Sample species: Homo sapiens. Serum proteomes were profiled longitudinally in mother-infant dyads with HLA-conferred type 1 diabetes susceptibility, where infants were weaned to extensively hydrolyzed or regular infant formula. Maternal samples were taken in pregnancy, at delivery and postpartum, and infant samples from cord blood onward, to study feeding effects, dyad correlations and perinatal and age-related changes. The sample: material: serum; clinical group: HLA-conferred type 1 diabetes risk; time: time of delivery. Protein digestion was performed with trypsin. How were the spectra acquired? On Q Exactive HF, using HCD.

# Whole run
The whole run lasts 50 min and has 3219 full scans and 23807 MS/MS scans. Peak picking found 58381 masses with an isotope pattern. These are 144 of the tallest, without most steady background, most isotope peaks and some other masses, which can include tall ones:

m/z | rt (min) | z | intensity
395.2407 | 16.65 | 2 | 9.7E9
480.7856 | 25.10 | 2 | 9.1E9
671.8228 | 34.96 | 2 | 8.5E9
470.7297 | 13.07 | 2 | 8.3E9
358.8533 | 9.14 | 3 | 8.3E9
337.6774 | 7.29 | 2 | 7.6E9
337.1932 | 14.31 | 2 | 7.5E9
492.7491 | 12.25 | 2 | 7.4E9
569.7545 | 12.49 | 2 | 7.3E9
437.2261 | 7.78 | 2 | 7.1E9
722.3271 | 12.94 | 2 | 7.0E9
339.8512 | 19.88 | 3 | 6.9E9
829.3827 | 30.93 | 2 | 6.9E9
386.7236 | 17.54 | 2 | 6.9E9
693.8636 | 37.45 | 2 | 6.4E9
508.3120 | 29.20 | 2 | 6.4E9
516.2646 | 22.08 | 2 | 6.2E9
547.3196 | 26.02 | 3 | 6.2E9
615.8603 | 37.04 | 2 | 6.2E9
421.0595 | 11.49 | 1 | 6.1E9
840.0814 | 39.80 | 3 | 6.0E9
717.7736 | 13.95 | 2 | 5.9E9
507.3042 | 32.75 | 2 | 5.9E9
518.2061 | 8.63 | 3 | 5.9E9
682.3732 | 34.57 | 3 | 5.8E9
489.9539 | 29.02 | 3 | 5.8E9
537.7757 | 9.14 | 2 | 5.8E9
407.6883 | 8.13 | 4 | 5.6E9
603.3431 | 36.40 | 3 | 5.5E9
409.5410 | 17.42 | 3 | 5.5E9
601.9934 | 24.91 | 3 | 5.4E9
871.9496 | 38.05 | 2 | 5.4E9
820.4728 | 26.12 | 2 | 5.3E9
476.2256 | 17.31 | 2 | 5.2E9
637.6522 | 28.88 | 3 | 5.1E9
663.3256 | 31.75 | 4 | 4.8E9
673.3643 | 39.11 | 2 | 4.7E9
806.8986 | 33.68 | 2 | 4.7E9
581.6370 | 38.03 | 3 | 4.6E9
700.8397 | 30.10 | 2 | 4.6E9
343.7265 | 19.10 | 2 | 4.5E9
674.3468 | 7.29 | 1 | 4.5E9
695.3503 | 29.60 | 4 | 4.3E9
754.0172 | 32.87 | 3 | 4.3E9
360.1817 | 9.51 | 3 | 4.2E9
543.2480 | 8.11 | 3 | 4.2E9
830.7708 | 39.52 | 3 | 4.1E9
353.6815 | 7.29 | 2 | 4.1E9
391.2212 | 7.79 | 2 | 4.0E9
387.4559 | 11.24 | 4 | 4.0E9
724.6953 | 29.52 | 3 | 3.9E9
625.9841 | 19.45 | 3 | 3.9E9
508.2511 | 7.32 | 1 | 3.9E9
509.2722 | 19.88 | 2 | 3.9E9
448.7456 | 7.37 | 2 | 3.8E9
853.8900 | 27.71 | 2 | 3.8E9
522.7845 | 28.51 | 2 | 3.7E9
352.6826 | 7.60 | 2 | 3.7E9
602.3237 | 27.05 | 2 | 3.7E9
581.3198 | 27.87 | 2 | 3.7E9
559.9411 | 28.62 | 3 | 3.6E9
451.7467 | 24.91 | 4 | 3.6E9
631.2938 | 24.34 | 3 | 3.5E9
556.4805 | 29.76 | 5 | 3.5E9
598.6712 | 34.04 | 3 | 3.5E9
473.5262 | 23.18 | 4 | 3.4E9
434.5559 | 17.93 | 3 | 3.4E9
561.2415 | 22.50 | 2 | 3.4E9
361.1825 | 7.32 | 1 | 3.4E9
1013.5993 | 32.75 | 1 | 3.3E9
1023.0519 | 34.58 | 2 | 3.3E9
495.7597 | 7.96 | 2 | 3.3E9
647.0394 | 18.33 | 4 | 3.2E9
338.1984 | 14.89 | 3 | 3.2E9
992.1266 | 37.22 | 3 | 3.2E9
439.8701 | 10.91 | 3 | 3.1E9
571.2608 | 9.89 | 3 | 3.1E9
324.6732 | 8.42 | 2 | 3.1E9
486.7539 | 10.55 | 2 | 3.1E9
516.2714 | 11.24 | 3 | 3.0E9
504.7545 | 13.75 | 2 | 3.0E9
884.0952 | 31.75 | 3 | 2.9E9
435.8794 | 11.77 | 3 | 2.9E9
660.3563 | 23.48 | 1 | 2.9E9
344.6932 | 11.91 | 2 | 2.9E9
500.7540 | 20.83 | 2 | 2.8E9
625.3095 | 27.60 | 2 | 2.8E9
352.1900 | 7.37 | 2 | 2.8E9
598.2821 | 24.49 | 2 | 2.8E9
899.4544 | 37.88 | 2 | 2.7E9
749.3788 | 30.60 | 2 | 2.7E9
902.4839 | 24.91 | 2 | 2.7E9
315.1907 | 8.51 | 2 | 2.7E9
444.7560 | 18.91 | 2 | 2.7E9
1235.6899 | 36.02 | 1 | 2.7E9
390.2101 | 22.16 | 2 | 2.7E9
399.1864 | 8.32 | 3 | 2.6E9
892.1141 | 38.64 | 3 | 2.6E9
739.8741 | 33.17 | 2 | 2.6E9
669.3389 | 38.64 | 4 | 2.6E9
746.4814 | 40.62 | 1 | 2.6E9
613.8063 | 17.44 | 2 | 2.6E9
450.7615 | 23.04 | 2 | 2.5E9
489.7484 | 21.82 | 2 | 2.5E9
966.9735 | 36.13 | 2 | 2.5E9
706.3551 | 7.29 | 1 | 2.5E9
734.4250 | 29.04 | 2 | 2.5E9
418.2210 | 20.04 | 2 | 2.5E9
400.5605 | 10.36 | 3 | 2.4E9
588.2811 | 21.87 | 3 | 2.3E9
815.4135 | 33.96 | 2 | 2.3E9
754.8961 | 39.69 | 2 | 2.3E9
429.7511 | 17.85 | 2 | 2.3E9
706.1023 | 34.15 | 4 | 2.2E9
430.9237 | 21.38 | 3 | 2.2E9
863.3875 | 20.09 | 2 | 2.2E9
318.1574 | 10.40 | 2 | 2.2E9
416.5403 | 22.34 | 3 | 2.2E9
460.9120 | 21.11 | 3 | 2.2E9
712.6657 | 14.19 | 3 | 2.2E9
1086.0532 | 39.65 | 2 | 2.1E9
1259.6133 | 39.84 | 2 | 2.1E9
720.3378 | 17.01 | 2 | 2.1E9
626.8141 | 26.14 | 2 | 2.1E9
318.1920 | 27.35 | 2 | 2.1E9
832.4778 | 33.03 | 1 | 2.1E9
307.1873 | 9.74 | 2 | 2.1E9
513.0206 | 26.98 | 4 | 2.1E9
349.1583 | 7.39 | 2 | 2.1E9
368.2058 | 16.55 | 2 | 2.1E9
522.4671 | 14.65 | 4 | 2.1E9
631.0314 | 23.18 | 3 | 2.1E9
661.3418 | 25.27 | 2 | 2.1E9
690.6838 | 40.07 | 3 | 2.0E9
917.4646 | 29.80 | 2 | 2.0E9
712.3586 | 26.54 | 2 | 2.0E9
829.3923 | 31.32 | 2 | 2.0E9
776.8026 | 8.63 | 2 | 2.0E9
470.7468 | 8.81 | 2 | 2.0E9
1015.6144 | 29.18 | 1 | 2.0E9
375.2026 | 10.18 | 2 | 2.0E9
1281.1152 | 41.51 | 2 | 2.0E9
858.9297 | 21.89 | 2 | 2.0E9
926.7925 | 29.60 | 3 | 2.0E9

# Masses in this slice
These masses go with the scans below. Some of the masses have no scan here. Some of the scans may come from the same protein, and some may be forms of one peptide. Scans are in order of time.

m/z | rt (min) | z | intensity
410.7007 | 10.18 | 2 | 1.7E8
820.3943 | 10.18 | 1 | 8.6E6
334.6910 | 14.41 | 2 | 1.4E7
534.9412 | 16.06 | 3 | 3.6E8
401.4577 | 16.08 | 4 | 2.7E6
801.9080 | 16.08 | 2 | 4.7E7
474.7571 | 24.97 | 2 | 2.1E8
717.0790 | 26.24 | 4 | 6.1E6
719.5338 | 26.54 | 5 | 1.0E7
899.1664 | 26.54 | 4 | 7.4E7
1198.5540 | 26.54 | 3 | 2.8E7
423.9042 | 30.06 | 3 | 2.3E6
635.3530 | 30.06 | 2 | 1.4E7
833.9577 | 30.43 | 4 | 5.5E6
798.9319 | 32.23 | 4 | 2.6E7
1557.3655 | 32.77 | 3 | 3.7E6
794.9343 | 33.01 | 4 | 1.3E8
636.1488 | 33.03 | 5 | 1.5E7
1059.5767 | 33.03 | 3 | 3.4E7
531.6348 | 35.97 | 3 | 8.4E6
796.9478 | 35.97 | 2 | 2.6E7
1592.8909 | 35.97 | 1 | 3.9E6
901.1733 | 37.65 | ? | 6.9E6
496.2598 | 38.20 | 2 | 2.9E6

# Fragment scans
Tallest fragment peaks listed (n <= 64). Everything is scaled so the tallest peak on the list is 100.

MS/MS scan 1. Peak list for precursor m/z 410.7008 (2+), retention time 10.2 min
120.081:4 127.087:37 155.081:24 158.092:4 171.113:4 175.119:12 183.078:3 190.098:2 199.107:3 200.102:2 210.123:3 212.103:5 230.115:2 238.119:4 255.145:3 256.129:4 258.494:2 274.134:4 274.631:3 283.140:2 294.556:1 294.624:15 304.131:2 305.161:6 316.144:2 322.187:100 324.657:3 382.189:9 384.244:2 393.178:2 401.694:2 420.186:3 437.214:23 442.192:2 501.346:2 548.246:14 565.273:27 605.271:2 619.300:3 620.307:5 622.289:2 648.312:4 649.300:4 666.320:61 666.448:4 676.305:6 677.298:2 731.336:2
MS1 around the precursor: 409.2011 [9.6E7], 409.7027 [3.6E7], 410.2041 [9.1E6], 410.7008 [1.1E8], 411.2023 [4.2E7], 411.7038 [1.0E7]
Peak annotations: 175.119 [y1] | 322.187 [y2] | 437.214 [y3] | 565.273 [y4] | 283.140 [y4++] | 666.320 [y5] | 382.189 [y6++] | 155.081 [b2] | 256.129 [b3] | 158.092 [y1-NH3] | 305.161 [y2-NH3] | 420.186 [y3-NH3] | 548.246 [y4-NH3] | 274.134 [y4-H2O++] | 648.312 [y5-H2O] | 649.300 [y5-NH3] | 324.657 [y5-H2O++] | 238.119 [b3-H2O] | 127.087 [a2] | 401.694 [parent-H2O++] | 171.113 [internal PT-CO] | 199.107 [internal PT] | 212.103 [internal TQ-H2O] | 230.115 [internal TQ] | 442.192 [internal PTQD] | 120.081 [Imm-F]
Best candidate: GPTQDFR, probability 0.99
Protein: Pregnancy zone protein (PZP, P20742)

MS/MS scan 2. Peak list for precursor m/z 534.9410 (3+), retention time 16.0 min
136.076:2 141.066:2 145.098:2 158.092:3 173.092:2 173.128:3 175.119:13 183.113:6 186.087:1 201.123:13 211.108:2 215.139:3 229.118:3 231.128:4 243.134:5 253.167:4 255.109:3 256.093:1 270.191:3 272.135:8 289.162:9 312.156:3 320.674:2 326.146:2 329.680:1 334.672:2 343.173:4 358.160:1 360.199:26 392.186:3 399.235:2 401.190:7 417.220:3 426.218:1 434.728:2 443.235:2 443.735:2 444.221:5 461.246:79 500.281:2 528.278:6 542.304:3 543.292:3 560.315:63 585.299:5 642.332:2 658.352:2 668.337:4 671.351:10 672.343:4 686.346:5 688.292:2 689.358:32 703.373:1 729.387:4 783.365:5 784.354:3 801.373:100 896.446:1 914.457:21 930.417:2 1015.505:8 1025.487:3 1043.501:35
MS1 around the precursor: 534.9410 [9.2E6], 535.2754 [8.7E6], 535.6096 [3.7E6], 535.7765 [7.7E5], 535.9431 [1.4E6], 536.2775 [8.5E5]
Peak annotations: 175.119 [y1] | 289.162 [y2] | 360.199 [y3] | 461.246 [y4] | 231.128 [y4++] | 560.315 [y5] | 689.358 [y6] | 270.191 [b2] | 399.235 [b3] | 528.278 [b4] | 585.299 [b5] | 686.346 [b6] | 801.373 [b7] | 401.190 [b7++] | 914.457 [b8] | 1043.501 [b9] | 158.092 [y1-NH3] | 272.135 [y2-NH3] | 343.173 [y3-NH3] | 443.235 [y4-H2O] | 444.221 [y4-NH3] | 542.304 [y5-H2O] | 543.292 [y5-NH3] | 671.351 [y6-H2O] | 253.167 [b2-NH3] | 668.337 [b6-H2O] | 334.672 [b6-H2O++] | 783.365 [b7-H2O] | 784.354 [b7-NH3] | 392.186 [b7-H2O++] | 896.446 [b8-H2O] | 1025.487 [b9-H2O] | 500.281 [a4] | 658.352 [a6] | 1015.505 [a9] | 145.098 [internal TA-CO] | 173.092 [internal TA] | 173.128 [internal VT-CO] | 183.113 [internal VT-H2O] | 186.087 [internal AN] | 201.123 [internal VT] | 215.139 [internal LE-CO] | 229.118 [internal DL] | 243.134 [internal LE] | 358.160 [internal DLE]
Best candidate: IREEGTDLEVTANR, probability 0.99
Protein: Pregnancy zone protein (PZP, P20742)

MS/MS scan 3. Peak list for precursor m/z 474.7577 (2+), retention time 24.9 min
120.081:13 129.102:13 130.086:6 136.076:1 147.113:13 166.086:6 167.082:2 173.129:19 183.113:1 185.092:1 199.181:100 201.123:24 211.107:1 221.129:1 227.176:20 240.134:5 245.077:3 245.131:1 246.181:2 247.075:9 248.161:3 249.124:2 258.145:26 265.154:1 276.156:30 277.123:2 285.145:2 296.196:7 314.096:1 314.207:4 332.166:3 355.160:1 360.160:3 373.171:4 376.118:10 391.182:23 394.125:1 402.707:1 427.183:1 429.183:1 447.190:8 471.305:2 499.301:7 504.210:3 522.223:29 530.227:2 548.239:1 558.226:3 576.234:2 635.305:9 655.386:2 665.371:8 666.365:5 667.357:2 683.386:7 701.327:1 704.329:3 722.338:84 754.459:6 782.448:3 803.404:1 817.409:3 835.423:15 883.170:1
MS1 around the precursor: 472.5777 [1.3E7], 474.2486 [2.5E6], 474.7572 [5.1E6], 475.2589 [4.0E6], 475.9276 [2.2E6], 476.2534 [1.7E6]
Peak annotations: 147.113 [y1] | 276.156 [y2] | 391.182 [y3] | 522.223 [y4] | 635.305 [y5] | 722.338 [y6] | 835.423 [y7] | 227.176 [b2] | 314.207 [b3] | 129.102 [y1-H2O] | 130.086 [y1-NH3] | 258.145 [y2-H2O] | 373.171 [y3-H2O] | 504.210 [y4-H2O] | 704.329 [y6-H2O] | 817.409 [y7-H2O] | 296.196 [b3-H2O] | 199.181 [a2] | 173.129 [internal IS-CO] | 183.113 [internal IS-H2O] | 201.123 [internal IS] | 245.077 [internal DE] | 245.131 [internal IM] | 247.075 [internal MD] | 332.166 [internal SIM] | 360.160 [internal IMD] | 376.118 [internal MDE] | 447.190 [internal SIMD]
Best candidate: IISIMDEK, probability 0.99
Protein: Pregnancy zone protein (PZP, P20742)

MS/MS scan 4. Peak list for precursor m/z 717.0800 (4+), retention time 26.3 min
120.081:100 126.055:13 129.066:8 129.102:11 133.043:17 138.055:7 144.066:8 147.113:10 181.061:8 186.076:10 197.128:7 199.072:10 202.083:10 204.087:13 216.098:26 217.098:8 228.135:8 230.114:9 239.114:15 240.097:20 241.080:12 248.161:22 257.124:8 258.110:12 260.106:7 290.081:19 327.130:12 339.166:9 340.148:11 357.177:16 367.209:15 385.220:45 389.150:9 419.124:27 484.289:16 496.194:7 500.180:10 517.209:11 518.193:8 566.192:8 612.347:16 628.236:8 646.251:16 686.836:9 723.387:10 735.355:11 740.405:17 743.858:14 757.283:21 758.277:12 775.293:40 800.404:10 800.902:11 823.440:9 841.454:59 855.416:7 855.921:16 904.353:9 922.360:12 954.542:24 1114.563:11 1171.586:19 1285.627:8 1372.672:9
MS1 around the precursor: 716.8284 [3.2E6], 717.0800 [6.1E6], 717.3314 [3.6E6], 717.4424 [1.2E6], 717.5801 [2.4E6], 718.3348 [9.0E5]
Peak annotations: 147.113 [y1] | 248.161 [y2] | 385.220 [y3] | 484.289 [y4] | 612.347 [y5] | 740.405 [y6] | 841.454 [y7] | 954.542 [y8] | 1114.563 [y9] | 1171.586 [y10] | 1285.627 [y11] | 1372.672 [y12] | 686.836 [y12++] | 743.858 [y13++] | 800.404 [y14++] | 258.110 [b2] | 357.177 [b3] | 517.209 [b4] | 646.251 [b5] | 775.293 [b6] | 922.360 [b7] | 129.102 [y1-H2O] | 367.209 [y3-H2O] | 823.440 [y7-H2O] | 855.416 [y15-H2O++] | 855.921 [y15-NH3++] | 240.097 [b2-H2O] | 241.080 [b2-NH3] | 339.166 [b3-H2O] | 340.148 [b3-NH3] | 500.180 [b4-NH3] | 628.236 [b5-H2O] | 757.283 [b6-H2O] | 904.353 [b7-H2O] | 230.114 [a2] | 202.083 [internal NS] | 216.098 [internal SQ] | 228.135 [internal LN] | 239.114 [internal HT] | 257.124 [internal QQ] | 260.106 [internal VC[Carbamidomethyl]] | 290.081 [internal C[Carbamidomethyl]E] | 389.150 [internal EVC[Carbamidomethyl]] | 419.124 [internal C[Carbamidomethyl]EE] | 518.193 [internal EVC[Carbamidomethyl]E] | 566.192 [internal C[Carbamidomethyl]EEF] | 120.081 [Imm-F] | 133.043 [Imm-C(cam)] | 800.902 [y14++ iso1]
Best candidate: QEVC[Carbamidomethyl]EEFSQQLNSNGC[Carbamidomethyl]ITQQVHTK picked at isotope +1, probability 0.99
Protein: Pregnancy zone protein (PZP, P20742)

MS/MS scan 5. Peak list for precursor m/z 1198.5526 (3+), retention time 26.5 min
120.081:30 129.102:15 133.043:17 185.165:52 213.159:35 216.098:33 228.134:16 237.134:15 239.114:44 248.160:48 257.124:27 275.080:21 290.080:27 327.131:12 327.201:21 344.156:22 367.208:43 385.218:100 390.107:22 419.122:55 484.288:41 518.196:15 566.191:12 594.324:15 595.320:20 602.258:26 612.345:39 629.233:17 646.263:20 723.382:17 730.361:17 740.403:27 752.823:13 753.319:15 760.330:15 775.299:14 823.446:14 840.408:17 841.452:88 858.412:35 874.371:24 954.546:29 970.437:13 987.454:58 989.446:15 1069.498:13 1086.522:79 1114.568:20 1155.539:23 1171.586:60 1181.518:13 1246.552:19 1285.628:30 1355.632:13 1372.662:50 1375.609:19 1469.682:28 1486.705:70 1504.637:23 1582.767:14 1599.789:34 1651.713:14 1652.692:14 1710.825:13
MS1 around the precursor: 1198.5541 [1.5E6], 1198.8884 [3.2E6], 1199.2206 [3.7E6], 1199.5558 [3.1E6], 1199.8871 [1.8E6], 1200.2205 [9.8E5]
Peak annotations: 248.160 [y2] | 385.218 [y3] | 484.288 [y4] | 612.345 [y5] | 740.403 [y6] | 841.452 [y7] | 1114.568 [y9] | 1171.586 [y10] | 1285.628 [y11] | 1372.662 [y12] | 1486.705 [y13] | 1599.789 [y14] | 213.159 [b2] | 327.201 [b3] | 602.258 [b5] | 730.361 [b6] | 858.412 [b7] | 987.454 [b8] | 1086.522 [b9] | 1246.552 [b10] | 1504.637 [b12] | 752.823 [b12++] | 1651.713 [b13] | 129.102 [y1-H2O] | 367.208 [y3-H2O] | 595.320 [y5-NH3] | 723.382 [y6-NH3] | 823.446 [y7-H2O] | 1355.632 [y12-NH3] | 1469.682 [y13-NH3] | 1582.767 [y14-NH3] | 1710.825 [y15-NH3] | 840.408 [b7-H2O] | 970.437 [b8-NH3] | 1069.498 [b9-NH3] | 185.165 [a2] | 216.098 [internal SQ] | 228.134 [internal LN] | 237.134 [internal VH] | 239.114 [internal HT] | 257.124 [internal QQ] | 275.080 [internal NC[Carbamidomethyl]] | 290.080 [internal C[Carbamidomethyl]E] | 344.156 [internal SQQ] | 390.107 [internal NC[Carbamidomethyl]D] | 419.122 [internal C[Carbamidomethyl]EE] | 566.191 [internal C[Carbamidomethyl]EEF] | 120.081 [Imm-F] | 133.043 [Imm-C(cam)] | 753.319 [b12++ iso1]
Best candidate: VLNC[Carbamidomethyl]DKQEVC[Carbamidomethyl]EEFSQQLNSNGC[Carbamidomethyl]ITQQVHTK, probability 0.99
Protein: Pregnancy zone protein (PZP, P20742)

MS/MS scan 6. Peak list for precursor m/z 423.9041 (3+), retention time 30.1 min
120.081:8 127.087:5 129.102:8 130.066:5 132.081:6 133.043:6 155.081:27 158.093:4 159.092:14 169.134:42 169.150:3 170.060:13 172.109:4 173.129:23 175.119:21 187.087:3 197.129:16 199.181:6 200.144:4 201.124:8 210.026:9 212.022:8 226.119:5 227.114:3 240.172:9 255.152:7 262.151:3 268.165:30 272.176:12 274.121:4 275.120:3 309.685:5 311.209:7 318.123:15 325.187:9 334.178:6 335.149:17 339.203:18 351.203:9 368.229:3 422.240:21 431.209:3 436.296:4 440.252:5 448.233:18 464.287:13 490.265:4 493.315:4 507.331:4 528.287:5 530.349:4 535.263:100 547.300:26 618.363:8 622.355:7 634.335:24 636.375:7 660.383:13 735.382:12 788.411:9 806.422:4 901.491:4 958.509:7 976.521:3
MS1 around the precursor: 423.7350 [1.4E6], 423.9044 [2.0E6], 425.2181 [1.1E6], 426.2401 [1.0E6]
Peak annotations: 175.119 [y1] | 335.149 [y2] | 448.233 [y3] | 535.263 [y4] | 634.335 [y5] | 735.382 [y6] | 806.422 [y7] | 976.521 [y9] | 197.129 [b2] | 351.203 [b4] | 464.287 [b5] | 636.375 [b7] | 158.093 [y1-NH3] | 318.123 [y2-NH3] | 431.209 [y3-NH3] | 788.411 [y7-H2O] | 901.491 [y8-H2O] | 958.509 [y9-H2O] | 528.287 [y10-H2O++] | 618.363 [b7-H2O] | 169.134 [a2] | 127.087 [internal PG-CO] | 155.081 [internal PG] | 173.129 [internal TV-CO] | 201.124 [internal TV] | 268.165 [internal PGL] | 274.121 [internal LC[Carbamidomethyl]] | 339.203 [internal PGLA] | 440.252 [internal PGLAT] | 133.043 [Imm-C(cam)]
Best candidate: PVPGLATVSLC[Carbamidomethyl]R, probability 0.99
Protein: Pregnancy zone protein (PZP, P20742)

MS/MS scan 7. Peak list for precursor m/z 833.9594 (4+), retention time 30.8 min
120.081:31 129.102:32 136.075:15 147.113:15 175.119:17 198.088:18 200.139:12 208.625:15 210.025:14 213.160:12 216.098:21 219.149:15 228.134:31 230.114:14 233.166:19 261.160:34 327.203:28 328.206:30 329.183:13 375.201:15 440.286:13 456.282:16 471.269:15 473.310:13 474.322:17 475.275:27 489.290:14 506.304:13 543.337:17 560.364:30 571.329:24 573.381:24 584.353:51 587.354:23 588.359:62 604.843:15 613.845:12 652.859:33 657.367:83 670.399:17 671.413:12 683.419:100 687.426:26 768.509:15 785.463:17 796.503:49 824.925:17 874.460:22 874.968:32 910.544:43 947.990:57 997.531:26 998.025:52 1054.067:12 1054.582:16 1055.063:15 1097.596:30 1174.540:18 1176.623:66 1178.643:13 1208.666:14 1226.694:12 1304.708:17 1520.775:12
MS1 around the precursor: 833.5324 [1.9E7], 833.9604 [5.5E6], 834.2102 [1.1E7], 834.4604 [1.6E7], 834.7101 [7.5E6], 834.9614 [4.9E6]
Peak annotations: 175.119 [y1] | 657.367 [y6] | 329.183 [y6++] | 785.463 [y7] | 1176.623 [y10] | 1304.708 [y11] | 652.859 [y11++] | 1520.775 [y13] | 824.925 [y14++] | 874.460 [y15++] | 947.990 [y16++] | 997.531 [y17++] | 1054.067 [y18++] | 1097.596 [y19++] | 471.269 [b4] | 584.353 [b5] | 683.419 [b6] | 796.503 [b7] | 910.544 [b8] | 506.304 [b9++] | 1226.694 [b11] | 613.845 [b11++] | 670.399 [b12++] | 1208.666 [b11-H2O] | 604.843 [b11-H2O++] | 768.509 [a7] | 198.088 [internal NT-H2O] | 200.139 [internal LN-CO] | 213.160 [internal VL] | 216.098 [internal NT] | 228.134 [internal LN] | 230.114 [internal TQ] | 327.203 [internal VLN] | 375.201 [internal FVQ] | 440.286 [internal LVLN] | 120.081 [Imm-F] | 136.075 [Imm-Y] | 874.968 [y15++ iso1] | 998.025 [y17++ iso1]
Best candidate: RNTVLVLNTQSLVFVQTDKPMYKPGQTVR, probability 0.99
Protein: Pregnancy zone protein (PZP, P20742)

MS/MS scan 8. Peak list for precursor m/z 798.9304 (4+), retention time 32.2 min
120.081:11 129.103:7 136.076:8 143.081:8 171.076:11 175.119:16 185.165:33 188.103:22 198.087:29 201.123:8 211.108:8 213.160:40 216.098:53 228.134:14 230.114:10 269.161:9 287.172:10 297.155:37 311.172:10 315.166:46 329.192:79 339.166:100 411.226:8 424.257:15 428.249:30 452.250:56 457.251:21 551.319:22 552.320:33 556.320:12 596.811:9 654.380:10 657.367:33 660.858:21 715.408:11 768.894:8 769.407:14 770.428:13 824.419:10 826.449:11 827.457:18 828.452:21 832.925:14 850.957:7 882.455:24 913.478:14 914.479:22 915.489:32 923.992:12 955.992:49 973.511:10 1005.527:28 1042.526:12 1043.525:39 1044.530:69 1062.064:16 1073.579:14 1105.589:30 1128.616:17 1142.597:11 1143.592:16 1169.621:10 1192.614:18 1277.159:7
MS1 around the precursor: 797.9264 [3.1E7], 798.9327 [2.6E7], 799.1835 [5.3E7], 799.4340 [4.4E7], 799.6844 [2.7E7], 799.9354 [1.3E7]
Peak annotations: 175.119 [y1] | 657.367 [y6] | 1192.614 [y10] | 596.811 [y10++] | 660.858 [y11++] | 768.894 [y13++] | 832.925 [y14++] | 882.455 [y15++] | 955.992 [y16++] | 1005.527 [y17++] | 1062.064 [y18++] | 1105.589 [y19++] | 1169.621 [y20++] | 1277.159 [y22++] | 216.098 [b2] | 315.166 [b3] | 428.249 [b4] | 1128.616 [y10-CH4SO] | 923.992 [y16-CH4SO++] | 1073.579 [y19-CH4SO++] | 198.087 [b2-H2O] | 297.155 [b3-H2O] | 411.226 [b4-NH3] | 188.103 [a2] | 287.172 [a3] | 185.165 [internal VL-CO] | 201.123 [internal TV] | 213.160 [internal VL] | 228.134 [internal LN] | 230.114 [internal TQ] | 120.081 [Imm-F] | 136.076 [Imm-Y]
Best candidate: NTVLVLNTQSLVFVQTDKPM[Oxidation]YKPGQTVR, probability 0.99
Protein: Pregnancy zone protein (PZP, P20742)

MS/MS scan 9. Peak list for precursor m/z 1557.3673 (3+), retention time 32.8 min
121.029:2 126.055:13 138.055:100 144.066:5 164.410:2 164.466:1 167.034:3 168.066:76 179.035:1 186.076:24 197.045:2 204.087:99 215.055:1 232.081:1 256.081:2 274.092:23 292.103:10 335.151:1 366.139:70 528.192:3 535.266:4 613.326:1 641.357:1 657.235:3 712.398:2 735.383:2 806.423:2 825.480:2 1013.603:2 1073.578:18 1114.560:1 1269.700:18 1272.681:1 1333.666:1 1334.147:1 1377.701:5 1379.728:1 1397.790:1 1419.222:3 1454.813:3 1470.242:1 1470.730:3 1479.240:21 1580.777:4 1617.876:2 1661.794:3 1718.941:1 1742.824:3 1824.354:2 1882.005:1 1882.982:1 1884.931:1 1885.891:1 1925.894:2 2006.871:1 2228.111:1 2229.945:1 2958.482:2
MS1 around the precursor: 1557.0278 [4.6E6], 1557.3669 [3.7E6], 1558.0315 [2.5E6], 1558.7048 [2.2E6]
Peak annotations: 335.151 [y2] | 535.266 [y4] | 735.383 [y6] | 806.423 [y7] | 1073.578 [y10] | 1269.700 [y12] | 1397.790 [y13] | 1454.813 [y14] | 1617.876 [y15] | 1718.941 [y16] | 1882.005 [y17] | 2228.111 [y20] | 1114.560 [y20++] | 138.055 [oxonium HexNAc fragment] | 144.066 [oxonium HexNAc fragment] | 168.066 [oxonium HexNAc-2H2O] | 186.076 [oxonium HexNAc-H2O] | 204.087 [oxonium HexNAc] | 274.092 [oxonium NeuAc-H2O] | 292.103 [oxonium NeuAc] | 366.139 [oxonium HexHexNAc] | 528.192 [oxonium Hex2HexNAc] | 657.235 [oxonium HexHexNAcNeuAc] | 1377.701 [Y0++] | 1479.240 [Y1++] | 1580.777 [Y2++] | 1661.794 [Y3++] | 1742.824 [Y4++]
Best candidate: VN[Glycan:HexNAc4Hex5NeuAc1]ITVC[Carbamidomethyl]GEYTYGKPVPGLATVSLC[Carbamidomethyl]R picked at isotope +2, probability 0.90
Protein: Pregnancy zone protein (PZP, P20742)

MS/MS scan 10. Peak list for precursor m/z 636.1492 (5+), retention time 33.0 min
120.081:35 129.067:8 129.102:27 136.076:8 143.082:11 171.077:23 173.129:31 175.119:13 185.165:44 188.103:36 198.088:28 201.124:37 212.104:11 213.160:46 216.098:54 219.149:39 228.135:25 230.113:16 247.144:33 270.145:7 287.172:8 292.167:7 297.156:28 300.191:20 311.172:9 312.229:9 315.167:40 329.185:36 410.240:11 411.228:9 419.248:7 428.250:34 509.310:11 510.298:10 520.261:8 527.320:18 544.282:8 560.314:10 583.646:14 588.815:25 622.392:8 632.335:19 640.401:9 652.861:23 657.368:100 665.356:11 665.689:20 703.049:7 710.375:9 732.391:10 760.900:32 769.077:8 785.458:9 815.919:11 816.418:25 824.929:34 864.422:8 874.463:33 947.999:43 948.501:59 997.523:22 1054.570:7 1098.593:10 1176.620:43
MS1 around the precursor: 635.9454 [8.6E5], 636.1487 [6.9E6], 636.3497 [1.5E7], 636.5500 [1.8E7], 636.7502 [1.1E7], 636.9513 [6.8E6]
Against scan 8, the neutral mass is about 15.98 Da lighter. Shared peaks include scan 8's b2, b3, b4, y1 and y6. Shifted by that mass, divided by the ion's charge: that scan's y10 to 1176.620, y10++ to 588.815, y11++ to 652.861, y13++ to 760.900, y14++ to 824.929.
Peak annotations: 175.119 [y1] | 560.314 [y5] | 657.368 [y6] | 329.185 [y6++] | 785.458 [y7] | 1176.620 [y10] | 588.815 [y10++] | 652.861 [y11++] | 710.375 [y12++] | 760.900 [y13++] | 824.929 [y14++] | 874.463 [y15++] | 947.999 [y16++] | 632.335 [y16+++] | 997.523 [y17++] | 665.356 [y17+++] | 703.049 [y18+++] | 216.098 [b2] | 315.167 [b3] | 428.250 [b4] | 527.320 [b5] | 640.401 [b6] | 815.919 [y14-H2O++] | 816.418 [y14-NH3++] | 198.088 [b2-H2O] | 297.156 [b3-H2O] | 410.240 [b4-H2O] | 411.228 [b4-NH3] | 509.310 [b5-H2O] | 510.298 [b5-NH3] | 622.392 [b6-H2O] | 188.103 [a2] | 287.172 [a3] | 173.129 [internal TV-CO] | 185.165 [internal VL-CO] | 201.124 [internal TV] | 212.104 [internal TQ-H2O] | 213.160 [internal VL] | 219.149 [internal VF-CO] | 228.135 [internal LN] | 230.113 [internal TQ] | 247.144 [internal VF] | 292.167 [internal YK] | 300.191 [internal SLV] | 312.229 [internal VLV] | 520.261 [internal KPMY] | 120.081 [Imm-F] | 136.076 [Imm-Y] | 665.689 [y17+++ iso1] | 948.501 [y16++ iso1]
Best candidate: NTVLVLNTQSLVFVQTDKPMYKPGQTVR, probability 0.99
Protein: Pregnancy zone protein (PZP, P20742)

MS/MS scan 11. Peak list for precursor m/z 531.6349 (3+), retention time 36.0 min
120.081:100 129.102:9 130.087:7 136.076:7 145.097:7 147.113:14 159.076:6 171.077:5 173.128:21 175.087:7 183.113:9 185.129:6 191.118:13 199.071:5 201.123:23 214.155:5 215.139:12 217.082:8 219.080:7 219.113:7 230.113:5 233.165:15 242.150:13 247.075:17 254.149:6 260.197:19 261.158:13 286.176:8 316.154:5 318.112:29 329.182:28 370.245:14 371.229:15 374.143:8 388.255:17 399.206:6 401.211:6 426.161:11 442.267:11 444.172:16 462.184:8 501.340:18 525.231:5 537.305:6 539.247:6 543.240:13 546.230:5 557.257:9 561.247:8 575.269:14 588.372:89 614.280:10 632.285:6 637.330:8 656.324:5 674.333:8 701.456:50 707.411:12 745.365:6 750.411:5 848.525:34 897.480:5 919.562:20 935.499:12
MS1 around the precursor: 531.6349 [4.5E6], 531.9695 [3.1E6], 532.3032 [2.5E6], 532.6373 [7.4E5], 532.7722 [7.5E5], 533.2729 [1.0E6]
Peak annotations: 147.113 [y1] | 260.197 [y2] | 388.255 [y3] | 501.340 [y4] | 588.372 [y5] | 701.456 [y6] | 848.525 [y7] | 919.562 [y8] | 201.123 [b2] | 575.269 [b6] | 674.333 [b7] | 129.102 [y1-H2O] | 130.087 [y1-NH3] | 370.245 [y3-H2O] | 371.229 [y3-NH3] | 286.176 [y5-NH3++] | 183.113 [b2-H2O] | 254.149 [b3-H2O] | 557.257 [b6-H2O] | 656.324 [b7-H2O] | 173.128 [a2] | 159.076 [internal SA] | 191.118 [internal AF-CO] | 199.071 [internal SE-H2O] | 214.155 [internal IQ-CO] | 217.082 [internal SE] | 219.113 [internal AF] | 233.165 [internal FL-CO] | 242.150 [internal IQ] | 261.158 [internal FL] | 329.182 [internal SIQ] | 442.267 [internal LSIQ] | 120.081 [Imm-F]
Best candidate: ISASSEVAFLSIQIK, probability 0.99
Protein: Pregnancy zone protein (PZP, P20742)

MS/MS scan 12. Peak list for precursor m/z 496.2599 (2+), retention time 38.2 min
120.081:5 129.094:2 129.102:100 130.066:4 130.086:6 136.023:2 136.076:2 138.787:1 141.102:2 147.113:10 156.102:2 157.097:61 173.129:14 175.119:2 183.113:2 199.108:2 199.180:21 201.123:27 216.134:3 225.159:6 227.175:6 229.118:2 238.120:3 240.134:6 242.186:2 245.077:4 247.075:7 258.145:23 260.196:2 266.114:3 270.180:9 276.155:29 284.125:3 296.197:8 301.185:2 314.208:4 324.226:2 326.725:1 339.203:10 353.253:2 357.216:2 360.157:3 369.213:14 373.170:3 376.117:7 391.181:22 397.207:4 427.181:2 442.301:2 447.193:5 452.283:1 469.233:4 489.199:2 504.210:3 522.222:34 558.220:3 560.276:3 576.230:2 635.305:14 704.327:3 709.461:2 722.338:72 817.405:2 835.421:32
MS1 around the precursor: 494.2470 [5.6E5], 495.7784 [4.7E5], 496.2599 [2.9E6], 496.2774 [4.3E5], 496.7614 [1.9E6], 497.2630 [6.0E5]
Against scan 3, this peptide measures about 43.00 Da heavier. The peaks in common include scan 3's y1, y2, y3, y4, y5, y6 and y7. Moved by the same mass: scan 3's b2 to 270.180, b3 to 357.216.
Peak annotations: 147.113 [y1] | 276.155 [y2] | 391.181 [y3] | 522.222 [y4] | 635.305 [y5] | 722.338 [y6] | 835.421 [y7] | 157.097 [b1] | 270.180 [b2] | 357.216 [b3] | 130.086 [y1-NH3] | 258.145 [y2-H2O] | 373.170 [y3-H2O] | 504.210 [y4-H2O] | 704.327 [y6-H2O] | 817.405 [y7-H2O] | 339.203 [b3-H2O] | 452.283 [b4-H2O] | 129.102 [a1] | 242.186 [a2] | 173.129 [internal IS-CO] | 183.113 [internal IS-H2O] | 201.123 [internal IS] | 245.077 [internal DE] | 247.075 [internal MD] | 296.197 [internal ISI-H2O] | 314.208 [internal ISI] | 360.157 [internal IMD] | 376.117 [internal MDE] | 447.193 [internal SIMD] | 489.199 [internal IMDE]
Best candidate: [Carbamyl]-IISIMDEK, probability 0.90
Protein: Pregnancy zone protein (PZP, P20742)

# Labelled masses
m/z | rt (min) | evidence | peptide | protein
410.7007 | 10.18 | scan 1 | GPTQDFR | PZP
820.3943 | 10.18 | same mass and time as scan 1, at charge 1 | GPTQDFR | PZP
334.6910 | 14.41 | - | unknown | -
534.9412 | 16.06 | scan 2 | IREEGTDLEVTANR | PZP
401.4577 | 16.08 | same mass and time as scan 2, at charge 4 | IREEGTDLEVTANR | PZP
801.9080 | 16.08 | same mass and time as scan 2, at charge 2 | IREEGTDLEVTANR | PZP
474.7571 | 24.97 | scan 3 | IISIMDEK | PZP
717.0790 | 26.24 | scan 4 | QEVC[Carbamidomethyl]EEFSQQLNSNGC[Carbamidomethyl]ITQQVHTK picked at isotope +1 | PZP
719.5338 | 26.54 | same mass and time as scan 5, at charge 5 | VLNC[Carbamidomethyl]DKQEVC[Carbamidomethyl]EEFSQQLNSNGC[Carbamidomethyl]ITQQVHTK | PZP
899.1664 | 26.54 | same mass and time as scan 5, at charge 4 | VLNC[Carbamidomethyl]DKQEVC[Carbamidomethyl]EEFSQQLNSNGC[Carbamidomethyl]ITQQVHTK | PZP
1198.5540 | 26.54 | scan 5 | VLNC[Carbamidomethyl]DKQEVC[Carbamidomethyl]EEFSQQLNSNGC[Carbamidomethyl]ITQQVHTK | PZP
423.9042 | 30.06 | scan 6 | PVPGLATVSLC[Carbamidomethyl]R | PZP
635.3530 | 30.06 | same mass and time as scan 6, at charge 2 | PVPGLATVSLC[Carbamidomethyl]R | PZP
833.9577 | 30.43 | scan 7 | RNTVLVLNTQSLVFVQTDKPMYKPGQTVR | PZP
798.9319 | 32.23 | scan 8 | NTVLVLNTQSLVFVQTDKPM[Oxidation]YKPGQTVR | PZP
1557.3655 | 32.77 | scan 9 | VN[Glycan:HexNAc4Hex5NeuAc1]ITVC[Carbamidomethyl]GEYTYGKPVPGLATVSLC[Carbamidomethyl]R picked at isotope +2 | PZP
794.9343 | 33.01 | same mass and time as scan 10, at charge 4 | NTVLVLNTQSLVFVQTDKPMYKPGQTVR | PZP
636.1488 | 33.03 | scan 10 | NTVLVLNTQSLVFVQTDKPMYKPGQTVR | PZP
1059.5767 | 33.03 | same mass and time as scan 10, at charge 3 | NTVLVLNTQSLVFVQTDKPMYKPGQTVR | PZP
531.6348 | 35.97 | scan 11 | ISASSEVAFLSIQIK | PZP
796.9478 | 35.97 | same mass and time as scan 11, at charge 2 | ISASSEVAFLSIQIK | PZP
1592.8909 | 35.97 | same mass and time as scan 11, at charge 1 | ISASSEVAFLSIQIK | PZP
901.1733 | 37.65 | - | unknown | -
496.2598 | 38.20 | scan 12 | [Carbamyl]-IISIMDEK | PZP

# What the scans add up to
- Scans 1, 2, 3, 4, 5, 6, 7, 8, 9, 10, 11 and 12: 10 peptides of Pregnancy zone protein (PZP, P20742). These scans cover residues 93-114, 116-144, 237-269, 274-303 and 322-335 of its 1482 residues.